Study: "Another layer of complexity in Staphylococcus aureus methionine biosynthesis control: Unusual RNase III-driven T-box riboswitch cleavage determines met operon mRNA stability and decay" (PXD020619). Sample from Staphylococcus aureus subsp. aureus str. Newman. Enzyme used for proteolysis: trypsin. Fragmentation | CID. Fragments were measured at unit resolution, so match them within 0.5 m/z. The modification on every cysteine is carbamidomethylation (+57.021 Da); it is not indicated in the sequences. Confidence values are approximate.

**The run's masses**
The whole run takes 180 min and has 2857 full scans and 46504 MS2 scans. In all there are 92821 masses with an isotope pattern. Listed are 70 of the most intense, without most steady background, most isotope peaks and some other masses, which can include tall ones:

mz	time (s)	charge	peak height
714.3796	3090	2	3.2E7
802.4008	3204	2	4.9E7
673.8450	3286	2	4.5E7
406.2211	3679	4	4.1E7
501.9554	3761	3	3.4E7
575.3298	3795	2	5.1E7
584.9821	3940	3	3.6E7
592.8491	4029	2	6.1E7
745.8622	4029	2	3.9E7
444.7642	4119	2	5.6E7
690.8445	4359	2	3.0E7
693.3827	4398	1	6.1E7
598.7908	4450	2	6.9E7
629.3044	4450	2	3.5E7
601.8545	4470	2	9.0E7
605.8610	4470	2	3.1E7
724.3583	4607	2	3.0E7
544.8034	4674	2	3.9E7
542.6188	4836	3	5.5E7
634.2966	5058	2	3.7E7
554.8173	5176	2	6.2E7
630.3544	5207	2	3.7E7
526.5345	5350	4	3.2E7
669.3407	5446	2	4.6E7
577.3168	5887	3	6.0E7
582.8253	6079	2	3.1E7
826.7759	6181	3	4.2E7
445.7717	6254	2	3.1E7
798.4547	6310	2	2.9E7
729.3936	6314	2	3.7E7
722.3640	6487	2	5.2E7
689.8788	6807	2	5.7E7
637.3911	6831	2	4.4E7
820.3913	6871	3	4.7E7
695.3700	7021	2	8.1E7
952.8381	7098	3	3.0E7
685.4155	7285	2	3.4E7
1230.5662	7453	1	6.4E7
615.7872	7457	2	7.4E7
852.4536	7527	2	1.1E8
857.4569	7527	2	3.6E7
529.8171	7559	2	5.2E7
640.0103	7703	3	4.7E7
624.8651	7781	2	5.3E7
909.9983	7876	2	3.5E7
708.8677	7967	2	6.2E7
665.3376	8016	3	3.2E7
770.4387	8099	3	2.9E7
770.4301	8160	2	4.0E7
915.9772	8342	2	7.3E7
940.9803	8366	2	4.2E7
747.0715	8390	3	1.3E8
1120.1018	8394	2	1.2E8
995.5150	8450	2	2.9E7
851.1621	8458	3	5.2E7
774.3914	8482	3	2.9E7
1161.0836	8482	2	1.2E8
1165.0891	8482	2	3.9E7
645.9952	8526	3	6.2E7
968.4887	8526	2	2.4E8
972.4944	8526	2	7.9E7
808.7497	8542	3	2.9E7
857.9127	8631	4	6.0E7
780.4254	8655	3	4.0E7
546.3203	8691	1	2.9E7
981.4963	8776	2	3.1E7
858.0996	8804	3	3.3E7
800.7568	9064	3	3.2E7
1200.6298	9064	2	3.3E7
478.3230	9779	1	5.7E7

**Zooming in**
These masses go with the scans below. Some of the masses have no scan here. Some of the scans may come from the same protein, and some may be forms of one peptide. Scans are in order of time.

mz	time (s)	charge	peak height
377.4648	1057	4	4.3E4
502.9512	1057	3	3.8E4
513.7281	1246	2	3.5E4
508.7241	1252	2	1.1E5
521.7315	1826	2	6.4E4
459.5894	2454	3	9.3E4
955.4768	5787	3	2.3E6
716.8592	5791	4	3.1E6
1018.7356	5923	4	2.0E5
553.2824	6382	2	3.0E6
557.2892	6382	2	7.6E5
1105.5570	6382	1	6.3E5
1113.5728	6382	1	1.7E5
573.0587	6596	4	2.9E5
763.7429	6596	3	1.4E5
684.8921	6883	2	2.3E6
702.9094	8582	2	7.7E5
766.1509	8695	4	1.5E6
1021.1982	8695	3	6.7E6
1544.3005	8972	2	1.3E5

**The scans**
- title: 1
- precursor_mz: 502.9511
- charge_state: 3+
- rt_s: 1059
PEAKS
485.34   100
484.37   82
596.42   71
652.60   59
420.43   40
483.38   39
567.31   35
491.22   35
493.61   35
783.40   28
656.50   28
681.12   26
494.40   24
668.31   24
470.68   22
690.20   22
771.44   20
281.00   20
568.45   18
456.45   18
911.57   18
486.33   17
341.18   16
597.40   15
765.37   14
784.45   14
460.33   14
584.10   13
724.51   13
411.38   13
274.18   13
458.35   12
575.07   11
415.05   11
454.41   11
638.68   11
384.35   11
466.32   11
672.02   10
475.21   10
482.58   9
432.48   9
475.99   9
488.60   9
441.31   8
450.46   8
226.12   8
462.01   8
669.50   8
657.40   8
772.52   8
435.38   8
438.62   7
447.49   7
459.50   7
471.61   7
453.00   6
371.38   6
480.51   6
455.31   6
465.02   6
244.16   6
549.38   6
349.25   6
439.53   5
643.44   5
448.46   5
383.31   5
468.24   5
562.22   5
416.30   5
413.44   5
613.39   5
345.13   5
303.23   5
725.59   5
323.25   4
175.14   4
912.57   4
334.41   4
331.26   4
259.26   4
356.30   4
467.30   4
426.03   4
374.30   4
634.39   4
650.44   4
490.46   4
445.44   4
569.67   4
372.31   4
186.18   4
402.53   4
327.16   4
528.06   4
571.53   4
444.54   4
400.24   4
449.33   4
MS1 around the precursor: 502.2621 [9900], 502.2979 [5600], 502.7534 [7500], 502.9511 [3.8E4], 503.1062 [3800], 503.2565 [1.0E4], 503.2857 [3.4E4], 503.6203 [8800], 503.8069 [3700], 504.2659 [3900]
Annotation: y3 341.18, y5 567.31, y6 668.31, y7 783.40, y8 911.57, y8^2 456.45, b3 384.35, b4 483.38, b5 596.42, b6 724.51, b7^2 420.43, b8^2 470.68, b10^2 584.10, b11^2 652.60, b12^2 681.12, y2-H2O 186.18, y3-H2O 323.25, y7-H2O 765.37, b4-NH3 466.32, b7-H2O^2 411.38, b10-H2O^2 575.07, b12-H2O^2 672.02, a3 356.30, b4-NH3+i 467.30, b5+i 597.40, y6+i 669.50, b6+i 725.59, y7+i 784.45, y8+i 912.57
Suggested sequence: RVQVIKDTPEHGK
Confidence in the match: 0.99
From: Probable malate:quinone oxidoreductase 2 (mqo2, P65424)

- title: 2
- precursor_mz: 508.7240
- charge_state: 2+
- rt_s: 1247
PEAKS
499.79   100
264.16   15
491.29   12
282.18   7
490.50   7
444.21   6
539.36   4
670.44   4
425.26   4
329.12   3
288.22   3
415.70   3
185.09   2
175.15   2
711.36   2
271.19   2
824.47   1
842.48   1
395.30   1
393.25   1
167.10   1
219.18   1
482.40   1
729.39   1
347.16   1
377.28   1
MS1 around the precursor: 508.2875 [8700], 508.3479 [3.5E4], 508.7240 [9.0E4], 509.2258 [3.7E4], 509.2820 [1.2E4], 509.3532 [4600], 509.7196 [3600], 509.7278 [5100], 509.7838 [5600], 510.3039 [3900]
Annotation: y1 175.15, y2 288.22, y3 425.26, y4 539.36, y5 670.44, y6^2 415.70, y7^2 444.21, b3 347.16, b3-H2O 329.12, parent-H2O^2 499.79
Suggested sequence: EGCMNHLR
Confidence in the match: 0.99
From: Probable malate:quinone oxidoreductase 2 (mqo2, P65424)

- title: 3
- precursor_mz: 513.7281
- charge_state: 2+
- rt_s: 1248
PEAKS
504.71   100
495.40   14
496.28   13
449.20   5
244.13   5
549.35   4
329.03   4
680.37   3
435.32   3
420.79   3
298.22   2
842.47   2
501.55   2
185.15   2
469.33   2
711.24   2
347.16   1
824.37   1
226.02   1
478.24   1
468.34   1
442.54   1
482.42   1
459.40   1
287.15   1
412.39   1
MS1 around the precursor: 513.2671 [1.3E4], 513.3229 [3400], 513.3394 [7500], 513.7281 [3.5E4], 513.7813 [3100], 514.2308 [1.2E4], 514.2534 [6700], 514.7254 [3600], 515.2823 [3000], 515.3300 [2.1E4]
Compared with scan 2, this peptide measures about 10.01 Da heavier. Shared peaks include that scan's b3. Shifted by that mass: that scan's y1 to 185.15, y2 to 298.22, y3 to 435.32, y4 to 549.35, y5 to 680.37.
Annotation: y1 185.15, y2 298.22, y3 435.32, y4 549.35, y5 680.37, y6^2 420.79, y7^2 449.20, b3 347.16, b7 842.47, b3-H2O 329.03, b6-H2O 711.24, b7-H2O 824.37, parent-H2O^2 504.71
Suggested sequence: EGCMNHLR[Label:13C(6)15N(4)]
Confidence in the match: 0.99
From: Probable malate:quinone oxidoreductase 2 (mqo2, P65424)

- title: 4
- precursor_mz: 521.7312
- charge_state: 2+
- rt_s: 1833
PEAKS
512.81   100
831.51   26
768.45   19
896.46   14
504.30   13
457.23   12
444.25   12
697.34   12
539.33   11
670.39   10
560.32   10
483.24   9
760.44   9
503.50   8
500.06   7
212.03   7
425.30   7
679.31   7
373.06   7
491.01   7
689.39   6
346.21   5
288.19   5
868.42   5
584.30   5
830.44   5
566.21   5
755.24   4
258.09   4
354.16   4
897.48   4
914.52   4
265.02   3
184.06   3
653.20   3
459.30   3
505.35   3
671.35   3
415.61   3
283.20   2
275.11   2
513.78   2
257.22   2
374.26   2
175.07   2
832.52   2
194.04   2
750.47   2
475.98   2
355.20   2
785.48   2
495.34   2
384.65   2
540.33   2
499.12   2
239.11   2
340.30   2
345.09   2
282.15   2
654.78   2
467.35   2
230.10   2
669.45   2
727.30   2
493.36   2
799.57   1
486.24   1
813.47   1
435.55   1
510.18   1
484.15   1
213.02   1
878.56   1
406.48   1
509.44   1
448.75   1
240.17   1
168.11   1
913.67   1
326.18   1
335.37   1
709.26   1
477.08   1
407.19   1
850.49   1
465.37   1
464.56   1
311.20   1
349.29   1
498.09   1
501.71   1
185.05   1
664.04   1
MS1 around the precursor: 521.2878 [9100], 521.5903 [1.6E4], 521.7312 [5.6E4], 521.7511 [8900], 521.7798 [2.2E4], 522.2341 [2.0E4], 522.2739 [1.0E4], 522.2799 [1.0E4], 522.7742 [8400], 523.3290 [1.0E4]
Compared with scan 2, the neutral mass is about 26.01 Da heavier. Shared peaks include scan 2's y1, y2, y3, y4, y5 and y7^2. Shifted by that mass: scan 2's b3 to 373.06.
Annotation: y1 175.07, y2 288.19, y3 425.30, y4 539.33, y5 670.39, y6 830.44, y7^2 444.25, b3 373.06, b4 504.30, b6 755.24, b7 868.42, parent-H2O^2 512.81, b3+i 374.26, b4+i 505.35, y4+i 540.33, y5+i 671.35
Suggested sequence: [Delta:H(2)C(2)]-EGCMNHLR
Confidence in the match: 0.80
From: Probable malate:quinone oxidoreductase 2 (mqo2, P65424), if the peptide is right

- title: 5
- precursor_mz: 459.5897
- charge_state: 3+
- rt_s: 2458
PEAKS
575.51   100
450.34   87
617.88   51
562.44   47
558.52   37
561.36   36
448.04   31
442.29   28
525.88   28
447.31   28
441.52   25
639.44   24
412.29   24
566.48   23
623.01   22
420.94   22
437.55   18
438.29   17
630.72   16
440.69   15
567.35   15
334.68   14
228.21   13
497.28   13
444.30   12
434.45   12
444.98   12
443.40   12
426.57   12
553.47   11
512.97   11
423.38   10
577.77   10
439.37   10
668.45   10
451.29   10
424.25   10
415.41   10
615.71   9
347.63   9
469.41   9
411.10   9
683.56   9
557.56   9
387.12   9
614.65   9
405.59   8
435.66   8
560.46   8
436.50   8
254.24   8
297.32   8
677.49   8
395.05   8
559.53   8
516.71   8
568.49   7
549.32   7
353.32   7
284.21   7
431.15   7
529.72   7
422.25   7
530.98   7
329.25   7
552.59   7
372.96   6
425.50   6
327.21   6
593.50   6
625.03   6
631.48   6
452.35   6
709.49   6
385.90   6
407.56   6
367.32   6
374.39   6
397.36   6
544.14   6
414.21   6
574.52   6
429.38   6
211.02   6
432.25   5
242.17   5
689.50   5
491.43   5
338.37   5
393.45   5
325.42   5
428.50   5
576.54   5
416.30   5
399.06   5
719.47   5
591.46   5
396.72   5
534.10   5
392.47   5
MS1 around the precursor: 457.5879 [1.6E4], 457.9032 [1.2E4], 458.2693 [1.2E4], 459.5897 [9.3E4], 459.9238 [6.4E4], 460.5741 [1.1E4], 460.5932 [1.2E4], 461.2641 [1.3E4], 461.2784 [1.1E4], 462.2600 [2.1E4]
Annotation: no ion series assigned
Suggested sequence: not identified

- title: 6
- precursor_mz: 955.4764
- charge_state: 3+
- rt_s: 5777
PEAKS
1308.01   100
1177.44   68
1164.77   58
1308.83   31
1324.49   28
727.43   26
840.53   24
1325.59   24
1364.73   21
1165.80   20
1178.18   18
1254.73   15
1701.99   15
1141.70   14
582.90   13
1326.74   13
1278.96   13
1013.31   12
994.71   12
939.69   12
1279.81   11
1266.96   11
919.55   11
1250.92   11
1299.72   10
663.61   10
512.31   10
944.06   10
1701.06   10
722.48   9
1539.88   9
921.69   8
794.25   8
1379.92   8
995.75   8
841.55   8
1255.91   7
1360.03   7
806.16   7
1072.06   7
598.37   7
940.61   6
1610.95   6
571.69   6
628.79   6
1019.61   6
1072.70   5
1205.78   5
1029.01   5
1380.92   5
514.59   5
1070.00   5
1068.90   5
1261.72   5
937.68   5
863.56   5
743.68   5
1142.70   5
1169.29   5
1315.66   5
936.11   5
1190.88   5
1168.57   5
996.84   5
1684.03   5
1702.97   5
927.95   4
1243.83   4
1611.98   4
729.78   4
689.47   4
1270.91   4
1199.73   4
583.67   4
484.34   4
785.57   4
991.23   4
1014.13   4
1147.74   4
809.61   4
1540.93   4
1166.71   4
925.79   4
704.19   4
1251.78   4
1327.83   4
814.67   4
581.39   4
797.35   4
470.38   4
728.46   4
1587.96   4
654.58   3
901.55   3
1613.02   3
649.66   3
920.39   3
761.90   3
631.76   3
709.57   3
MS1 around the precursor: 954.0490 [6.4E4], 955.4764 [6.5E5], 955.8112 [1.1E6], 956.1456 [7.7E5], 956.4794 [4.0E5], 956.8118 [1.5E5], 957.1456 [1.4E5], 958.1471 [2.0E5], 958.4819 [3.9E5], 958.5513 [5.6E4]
Annotation: y5 598.37, y6 727.43, y7 840.53, y8 939.69, y10 1164.77, y10^2 582.90, y11 1278.96, y12 1379.92, y13 1539.88, y14 1610.95, y14^2 806.16, y16^2 936.11, y21^2 1177.44, y22^2 1250.92, y24^2 1308.01, b5 512.31, b7 722.48, b8 809.61, b10 994.71, b11 1141.70, b12 1254.73, b13^2 663.61, b14^2 743.68, b15^2 794.25, b16 1701.06, b19^2 1013.31, b23^2 1266.96, b24^2 1324.49, y8-H2O 921.69, y11-NH3 1261.72, y6+i 728.46, y7+i 841.55, y8+i 940.61, b10+i 995.75, b11+i 1142.70, y10+i 1165.80, b12+i 1255.91, y11+i 1279.81, y12+i 1380.92, y13+i 1540.93, y14+i 1611.98
Suggested sequence: HLGGFPISGQFLACTNPQVIEQHDAK
Confidence in the match: 0.99
From: Probable malate:quinone oxidoreductase 2 (mqo2, P65424)

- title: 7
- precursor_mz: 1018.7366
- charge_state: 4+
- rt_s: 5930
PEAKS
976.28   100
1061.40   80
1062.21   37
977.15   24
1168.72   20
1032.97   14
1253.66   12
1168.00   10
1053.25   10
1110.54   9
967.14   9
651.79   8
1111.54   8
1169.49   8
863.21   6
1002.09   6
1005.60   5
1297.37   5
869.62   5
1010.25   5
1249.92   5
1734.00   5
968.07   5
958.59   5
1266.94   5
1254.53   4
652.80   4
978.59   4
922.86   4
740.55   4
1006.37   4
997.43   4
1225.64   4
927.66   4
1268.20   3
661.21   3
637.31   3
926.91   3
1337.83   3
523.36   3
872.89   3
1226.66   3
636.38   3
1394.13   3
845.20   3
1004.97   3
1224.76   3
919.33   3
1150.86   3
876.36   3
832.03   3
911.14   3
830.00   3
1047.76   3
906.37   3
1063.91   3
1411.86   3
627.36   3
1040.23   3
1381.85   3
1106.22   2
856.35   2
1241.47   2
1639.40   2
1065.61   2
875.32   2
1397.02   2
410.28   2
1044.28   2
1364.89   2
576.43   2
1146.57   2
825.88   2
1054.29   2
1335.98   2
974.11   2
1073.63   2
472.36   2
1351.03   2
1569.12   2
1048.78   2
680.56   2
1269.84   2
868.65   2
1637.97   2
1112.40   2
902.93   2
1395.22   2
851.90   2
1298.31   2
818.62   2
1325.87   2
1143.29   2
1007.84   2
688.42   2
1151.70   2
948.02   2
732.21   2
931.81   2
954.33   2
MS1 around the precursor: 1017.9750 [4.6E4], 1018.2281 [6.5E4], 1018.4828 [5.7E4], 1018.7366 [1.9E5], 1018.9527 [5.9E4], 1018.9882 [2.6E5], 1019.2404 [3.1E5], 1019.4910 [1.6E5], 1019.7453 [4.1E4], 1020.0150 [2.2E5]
Annotation: y19^2 976.28, y20^2 1032.97, y23^2 1168.00, y24^2 1224.76, y19-H2O^2 967.14, y21^2 or b19^2 1061.40, y22^2 or b20^2 1110.54
Suggested sequence: YYNK[Label:13C(6)15N(2)]YPTTQIEASGLDVGLPEGQMGNSEVGHMNIGAGR[Label:13C(6)15N(4)]
Confidence in the match: 0.90
From: 2,3-bisphosphoglycerate-independent phosphoglycerate mutase (gpmI, P64269)

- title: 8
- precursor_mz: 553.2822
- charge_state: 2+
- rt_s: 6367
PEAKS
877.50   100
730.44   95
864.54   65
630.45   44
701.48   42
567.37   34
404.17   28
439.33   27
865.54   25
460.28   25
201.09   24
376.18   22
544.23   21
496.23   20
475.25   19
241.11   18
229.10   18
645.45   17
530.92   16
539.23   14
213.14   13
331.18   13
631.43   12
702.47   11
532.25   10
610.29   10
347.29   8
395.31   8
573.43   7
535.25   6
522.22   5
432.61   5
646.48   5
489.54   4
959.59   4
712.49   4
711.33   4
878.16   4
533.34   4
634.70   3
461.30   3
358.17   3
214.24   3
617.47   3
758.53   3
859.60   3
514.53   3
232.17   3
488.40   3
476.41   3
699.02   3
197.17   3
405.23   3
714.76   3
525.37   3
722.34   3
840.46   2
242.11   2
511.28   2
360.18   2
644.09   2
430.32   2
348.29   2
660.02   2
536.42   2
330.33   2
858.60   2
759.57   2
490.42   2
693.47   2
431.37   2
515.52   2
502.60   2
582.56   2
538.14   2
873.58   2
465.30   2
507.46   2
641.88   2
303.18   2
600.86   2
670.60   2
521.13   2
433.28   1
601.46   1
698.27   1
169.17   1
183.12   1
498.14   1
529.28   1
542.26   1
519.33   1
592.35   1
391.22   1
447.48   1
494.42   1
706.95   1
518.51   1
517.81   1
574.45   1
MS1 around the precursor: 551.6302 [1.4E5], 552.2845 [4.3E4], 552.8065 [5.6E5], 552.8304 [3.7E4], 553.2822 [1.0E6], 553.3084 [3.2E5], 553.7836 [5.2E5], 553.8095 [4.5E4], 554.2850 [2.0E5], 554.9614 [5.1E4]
Annotation: y3 395.31, y4 496.23, y5 567.37, y6 730.44, y7 877.50, y7^2 439.33, b2 229.10, b3 376.18, b4 539.23, b5 610.29, b6 711.33, b8 959.59, b3-H2O 358.17, b7-H2O 840.46, a2 201.09, a4 511.28, parent-H2O^2 544.23
Suggested sequence: DLFYATFTK
Confidence in the match: 0.99
From: 2,3-bisphosphoglycerate-independent phosphoglycerate mutase (gpmI, P64269)

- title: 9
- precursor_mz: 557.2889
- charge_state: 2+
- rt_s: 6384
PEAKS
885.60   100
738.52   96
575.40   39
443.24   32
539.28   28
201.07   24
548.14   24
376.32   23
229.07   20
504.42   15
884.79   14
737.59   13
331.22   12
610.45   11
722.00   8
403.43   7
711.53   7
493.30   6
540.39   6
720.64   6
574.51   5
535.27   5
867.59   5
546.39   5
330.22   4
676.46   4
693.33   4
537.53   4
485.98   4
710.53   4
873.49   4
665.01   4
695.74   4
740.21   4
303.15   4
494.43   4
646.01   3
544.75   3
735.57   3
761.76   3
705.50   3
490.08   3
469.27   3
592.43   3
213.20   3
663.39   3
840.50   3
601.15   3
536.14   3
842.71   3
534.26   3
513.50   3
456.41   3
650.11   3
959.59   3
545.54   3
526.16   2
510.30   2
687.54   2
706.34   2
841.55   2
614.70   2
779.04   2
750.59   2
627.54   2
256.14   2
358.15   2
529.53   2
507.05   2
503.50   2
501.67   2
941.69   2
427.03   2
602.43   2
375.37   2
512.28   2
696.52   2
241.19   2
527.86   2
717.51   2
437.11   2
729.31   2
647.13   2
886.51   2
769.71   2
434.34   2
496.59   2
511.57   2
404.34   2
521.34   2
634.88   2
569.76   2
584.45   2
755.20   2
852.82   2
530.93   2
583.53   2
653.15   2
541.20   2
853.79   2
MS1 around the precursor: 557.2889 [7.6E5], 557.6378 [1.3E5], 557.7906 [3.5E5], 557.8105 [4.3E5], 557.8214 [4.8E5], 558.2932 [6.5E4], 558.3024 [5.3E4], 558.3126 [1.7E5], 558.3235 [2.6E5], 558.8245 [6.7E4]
Compared with scan 8, the neutral mass is about 8.01 Da heavier. Shared peaks include scan 8's b2, b3, b4, b5, b6 and b8. Moved by the same mass: that scan's y3 to 403.43, y4 to 504.42, y5 to 575.40, y6 to 738.52, y7 to 885.60.
Annotation: y3 403.43, y4 504.42, y5 575.40, y6 738.52, y7 885.60, y7^2 443.24, b2 229.07, b3 376.32, b4 539.28, b5 610.45, b6 711.53, b8 959.59, y7-H2O 867.59, b5-H2O 592.43, b7-H2O 840.50, parent-H2O^2 548.14, y3+i 404.34, b4+i 540.39, y7+i 886.51
Suggested sequence: DLFYATFTK[Label:13C(6)15N(2)]
Confidence in the match: 0.99
From: 2,3-bisphosphoglycerate-independent phosphoglycerate mutase (gpmI, P64269)

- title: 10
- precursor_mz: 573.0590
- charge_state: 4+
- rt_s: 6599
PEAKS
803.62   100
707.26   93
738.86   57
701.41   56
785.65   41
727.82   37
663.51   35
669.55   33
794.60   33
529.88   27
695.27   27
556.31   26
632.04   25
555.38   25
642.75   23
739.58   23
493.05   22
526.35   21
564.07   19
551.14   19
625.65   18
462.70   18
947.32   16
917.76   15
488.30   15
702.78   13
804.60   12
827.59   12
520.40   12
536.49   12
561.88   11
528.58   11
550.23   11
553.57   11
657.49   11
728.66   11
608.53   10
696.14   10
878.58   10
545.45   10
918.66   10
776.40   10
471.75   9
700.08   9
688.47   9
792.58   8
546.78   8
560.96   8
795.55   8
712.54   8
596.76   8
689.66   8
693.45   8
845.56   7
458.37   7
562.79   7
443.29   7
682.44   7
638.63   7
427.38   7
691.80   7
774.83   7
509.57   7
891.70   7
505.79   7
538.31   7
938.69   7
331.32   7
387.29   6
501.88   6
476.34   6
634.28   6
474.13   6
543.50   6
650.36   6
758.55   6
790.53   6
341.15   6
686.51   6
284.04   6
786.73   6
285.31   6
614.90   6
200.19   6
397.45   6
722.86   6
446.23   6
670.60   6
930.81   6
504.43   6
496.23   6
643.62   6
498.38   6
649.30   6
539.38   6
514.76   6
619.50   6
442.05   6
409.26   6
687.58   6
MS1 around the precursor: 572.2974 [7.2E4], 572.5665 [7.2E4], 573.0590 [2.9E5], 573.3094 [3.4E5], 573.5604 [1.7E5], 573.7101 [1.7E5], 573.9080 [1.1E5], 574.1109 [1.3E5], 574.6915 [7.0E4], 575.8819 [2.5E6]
Annotation: y5 688.47, y11^2 695.27, y12^2 738.86, y13^2 803.62, y16^2 947.32, y17^3 669.55, y18^3 707.26, b13^2 663.51, y13-H2O^2 794.60, b11-H2O^2 556.31, b15-H2O^2 792.58
Suggested sequence: GLLLSSIESNDPVLYFEHKK
Confidence in the match: 0.90
From: Pyruvate dehydrogenase E1 component subunit beta (NWMN_1422, A0A0H3KGN6)

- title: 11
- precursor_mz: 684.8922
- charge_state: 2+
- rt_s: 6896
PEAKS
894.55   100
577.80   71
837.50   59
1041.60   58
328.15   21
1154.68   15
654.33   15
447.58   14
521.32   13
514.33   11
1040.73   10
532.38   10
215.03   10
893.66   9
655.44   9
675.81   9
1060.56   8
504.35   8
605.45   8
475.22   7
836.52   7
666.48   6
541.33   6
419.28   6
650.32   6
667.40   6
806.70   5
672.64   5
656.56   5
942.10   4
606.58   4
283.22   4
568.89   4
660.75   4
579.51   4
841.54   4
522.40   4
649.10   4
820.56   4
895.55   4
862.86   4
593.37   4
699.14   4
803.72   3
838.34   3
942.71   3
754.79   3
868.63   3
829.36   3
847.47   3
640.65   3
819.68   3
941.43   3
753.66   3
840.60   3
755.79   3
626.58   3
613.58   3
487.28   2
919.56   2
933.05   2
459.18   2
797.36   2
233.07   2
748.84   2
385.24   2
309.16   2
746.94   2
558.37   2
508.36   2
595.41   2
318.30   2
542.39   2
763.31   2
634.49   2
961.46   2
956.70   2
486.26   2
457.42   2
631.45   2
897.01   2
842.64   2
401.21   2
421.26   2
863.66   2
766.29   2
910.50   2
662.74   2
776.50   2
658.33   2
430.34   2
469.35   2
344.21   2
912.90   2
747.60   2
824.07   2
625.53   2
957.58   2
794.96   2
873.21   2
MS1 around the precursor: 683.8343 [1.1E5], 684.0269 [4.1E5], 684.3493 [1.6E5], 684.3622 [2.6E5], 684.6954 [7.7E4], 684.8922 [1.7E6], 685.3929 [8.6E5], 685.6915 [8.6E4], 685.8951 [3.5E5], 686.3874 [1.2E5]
Annotation: y3 309.16, y6 593.37, y8 837.50, y9 894.55, y9^2 447.58, y10 1041.60, y10^2 521.32, y11 1154.68, y11^2 577.80, b2 215.03, b3 328.15, b4 475.22, b5 532.38, b7 776.50, b8 847.47, b9 961.46, b10 1060.56, y8-NH3 820.56, b5-H2O 514.33, a5 or y5-H2O 504.35, parent-H2O^2 675.81, y8+i 838.34, y9+i 895.55
Suggested sequence: TLLFGPFANVGPK[Label:13C(6)15N(2)]
Confidence in the match: 0.99
From: Probable malate:quinone oxidoreductase 2 (mqo2, P65424)

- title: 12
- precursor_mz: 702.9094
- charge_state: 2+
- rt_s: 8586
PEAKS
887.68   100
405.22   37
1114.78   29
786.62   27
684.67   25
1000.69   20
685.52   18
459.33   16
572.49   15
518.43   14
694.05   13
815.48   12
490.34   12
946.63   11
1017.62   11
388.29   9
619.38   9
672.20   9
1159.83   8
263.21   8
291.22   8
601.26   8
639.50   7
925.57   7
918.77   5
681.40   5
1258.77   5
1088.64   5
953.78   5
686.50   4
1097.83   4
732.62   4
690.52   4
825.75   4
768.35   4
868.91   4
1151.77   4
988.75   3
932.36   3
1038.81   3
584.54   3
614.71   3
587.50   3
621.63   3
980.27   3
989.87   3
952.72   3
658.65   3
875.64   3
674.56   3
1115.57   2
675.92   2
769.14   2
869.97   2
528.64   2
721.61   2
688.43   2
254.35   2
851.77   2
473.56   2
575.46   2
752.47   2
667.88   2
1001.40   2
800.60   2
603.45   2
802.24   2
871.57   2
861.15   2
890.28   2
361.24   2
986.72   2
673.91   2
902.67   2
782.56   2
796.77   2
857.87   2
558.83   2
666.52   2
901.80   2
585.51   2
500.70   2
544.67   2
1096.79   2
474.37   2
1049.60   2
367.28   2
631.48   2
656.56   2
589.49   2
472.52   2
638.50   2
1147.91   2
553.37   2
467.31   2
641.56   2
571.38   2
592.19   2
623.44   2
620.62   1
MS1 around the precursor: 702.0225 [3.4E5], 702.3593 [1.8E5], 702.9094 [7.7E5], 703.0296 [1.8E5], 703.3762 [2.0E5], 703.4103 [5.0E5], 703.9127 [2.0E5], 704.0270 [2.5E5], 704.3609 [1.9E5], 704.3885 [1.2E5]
Annotation: y5 459.33, y6 572.49, y7 685.52, y8 786.62, y9 887.68, y10 1000.69, y11 1114.78, y12^2 639.50, b2 291.22, b3 405.22, b4 518.43, b5 619.38, b8 946.63, b9 1017.62, b10 1088.64, b11 1159.83, b12 1258.77, y11-NH3 1097.83, b7-H2O 815.48, a2 263.21, a4 490.34, y4 or b3-NH3 388.29, parent-H2O^2 694.05, y7+i 686.50
Suggested sequence: [Delta:H(2)C(2)]-TYNITTLLAAAVK
Confidence in the match: 0.85
From: Probable malate:quinone oxidoreductase 2 (mqo2, P65424)

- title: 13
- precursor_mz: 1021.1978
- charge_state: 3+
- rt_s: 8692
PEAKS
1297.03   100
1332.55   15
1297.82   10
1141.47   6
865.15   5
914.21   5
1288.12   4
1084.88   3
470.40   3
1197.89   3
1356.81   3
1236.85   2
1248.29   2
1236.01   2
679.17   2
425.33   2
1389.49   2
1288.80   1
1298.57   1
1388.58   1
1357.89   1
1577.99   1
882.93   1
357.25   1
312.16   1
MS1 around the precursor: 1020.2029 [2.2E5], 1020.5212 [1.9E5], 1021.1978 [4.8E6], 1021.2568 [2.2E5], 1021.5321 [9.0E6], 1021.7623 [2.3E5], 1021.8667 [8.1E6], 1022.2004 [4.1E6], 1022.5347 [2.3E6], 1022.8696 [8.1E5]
Annotation: y12 1356.81, y16^2 914.21, y19^2 1084.88, y20^2 1141.47, y21^2 1197.89, y22^2 1248.29, y23^2 1297.03, y23^3 865.15, y24^2 1332.55, b5 470.40, b15 1577.99, y12+i 1357.89
Suggested sequence: LGDLAPTLLDLLNVEQPEDMTGESLIKH
Confidence in the match: 0.90
From: 2,3-bisphosphoglycerate-independent phosphoglycerate mutase (gpmI, P64269)

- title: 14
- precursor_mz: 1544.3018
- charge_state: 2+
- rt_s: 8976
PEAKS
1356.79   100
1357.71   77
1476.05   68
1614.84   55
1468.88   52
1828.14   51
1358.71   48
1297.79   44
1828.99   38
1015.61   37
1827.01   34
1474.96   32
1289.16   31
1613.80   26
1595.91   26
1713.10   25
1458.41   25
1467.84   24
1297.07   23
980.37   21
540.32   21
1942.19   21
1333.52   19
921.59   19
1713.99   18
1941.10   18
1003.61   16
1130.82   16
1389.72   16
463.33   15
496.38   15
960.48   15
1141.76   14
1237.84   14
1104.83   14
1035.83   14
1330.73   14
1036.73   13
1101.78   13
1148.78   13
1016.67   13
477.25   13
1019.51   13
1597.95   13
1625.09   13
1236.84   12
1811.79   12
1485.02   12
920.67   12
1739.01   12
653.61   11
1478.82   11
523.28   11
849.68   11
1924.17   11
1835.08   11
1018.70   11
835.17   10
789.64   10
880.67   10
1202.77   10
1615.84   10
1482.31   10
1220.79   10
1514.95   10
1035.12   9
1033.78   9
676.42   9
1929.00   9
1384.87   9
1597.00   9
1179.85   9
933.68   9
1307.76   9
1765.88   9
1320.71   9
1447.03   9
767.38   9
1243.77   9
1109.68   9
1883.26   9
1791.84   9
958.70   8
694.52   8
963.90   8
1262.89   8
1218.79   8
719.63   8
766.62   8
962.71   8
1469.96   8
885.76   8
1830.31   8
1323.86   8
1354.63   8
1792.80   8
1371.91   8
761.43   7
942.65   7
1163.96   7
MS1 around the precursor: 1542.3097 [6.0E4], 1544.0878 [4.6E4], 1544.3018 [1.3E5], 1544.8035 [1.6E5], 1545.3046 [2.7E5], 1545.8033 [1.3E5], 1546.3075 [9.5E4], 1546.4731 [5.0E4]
Annotation: y9 1015.61, y12 1356.79, y14 1613.80, y16 1827.01, b5 496.38, b7 694.52, b9 920.67, b11 1148.78, b14 1474.96, y7-NH3 766.62, b7-H2O 676.42, b8-H2O 789.64, b12-H2O 1243.77, b18-NH3 1941.10, b11-H2O or y10 1130.82, y9+i 1016.67, y12+i 1357.71, b18-NH3+i 1942.19
Suggested sequence: [Delta:H(2)C(2)]-LGDLAPTLLDLLNVEQPEDMTGESLIKH
Confidence in the match: 0.30
From: 2,3-bisphosphoglycerate-independent phosphoglycerate mutase (gpmI, P64269), if the peptide is right

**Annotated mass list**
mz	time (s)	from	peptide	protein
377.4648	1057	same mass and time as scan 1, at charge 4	RVQVIKDTPEHGK	mqo2
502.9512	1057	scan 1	RVQVIKDTPEHGK	mqo2
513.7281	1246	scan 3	EGCMNHLR[Label:13C(6)15N(4)]	mqo2
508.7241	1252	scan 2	EGCMNHLR	mqo2
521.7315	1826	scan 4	[Delta:H(2)C(2)]-EGCMNHLR (uncertain)	mqo2, if the peptide is right
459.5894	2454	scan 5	unknown	-
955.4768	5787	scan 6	HLGGFPISGQFLACTNPQVIEQHDAK	mqo2
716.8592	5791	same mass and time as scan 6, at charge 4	HLGGFPISGQFLACTNPQVIEQHDAK	mqo2
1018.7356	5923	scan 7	YYNK[Label:13C(6)15N(2)]YPTTQIEASGLDVGLPEGQMGNSEVGHMNIGAGR[Label:13C(6)15N(4)]	gpmI
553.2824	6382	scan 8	DLFYATFTK	gpmI
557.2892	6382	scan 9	DLFYATFTK[Label:13C(6)15N(2)]	gpmI
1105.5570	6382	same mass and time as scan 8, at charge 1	DLFYATFTK	gpmI
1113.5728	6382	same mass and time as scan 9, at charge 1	DLFYATFTK[Label:13C(6)15N(2)]	gpmI
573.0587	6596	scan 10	GLLLSSIESNDPVLYFEHKK	Pyruvate dehydrogenase E1 component subunit beta (A0A0H3KGN6)
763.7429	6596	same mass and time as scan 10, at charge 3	GLLLSSIESNDPVLYFEHKK	Pyruvate dehydrogenase E1 component subunit beta (A0A0H3KGN6)
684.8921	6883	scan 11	TLLFGPFANVGPK[Label:13C(6)15N(2)]	mqo2
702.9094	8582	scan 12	[Delta:H(2)C(2)]-TYNITTLLAAAVK	mqo2
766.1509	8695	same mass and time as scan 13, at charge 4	LGDLAPTLLDLLNVEQPEDMTGESLIKH	gpmI
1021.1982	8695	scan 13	LGDLAPTLLDLLNVEQPEDMTGESLIKH	gpmI
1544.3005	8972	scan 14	[Delta:H(2)C(2)]-LGDLAPTLLDLLNVEQPEDMTGESLIKH (only a guess)	gpmI, if the peptide is right

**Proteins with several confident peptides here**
- Scans 1, 2, 3, 6, 11 and 12: 5 peptides of Probable malate:quinone oxidoreductase 2 (mqo2, P65424). These scans cover residues 262-287, 314-326, 342-354, 371-378 and 397-409 of its 498 residues. Scan 4 may belong here too.
- Scans 7, 8, 9 and 13: 3 peptides of 2,3-bisphosphoglycerate-independent phosphoglycerate mutase (gpmI, P64269). These scans cover residues 36-73, 283-291 and 478-505 of its 505 residues. Scan 14 may belong here too.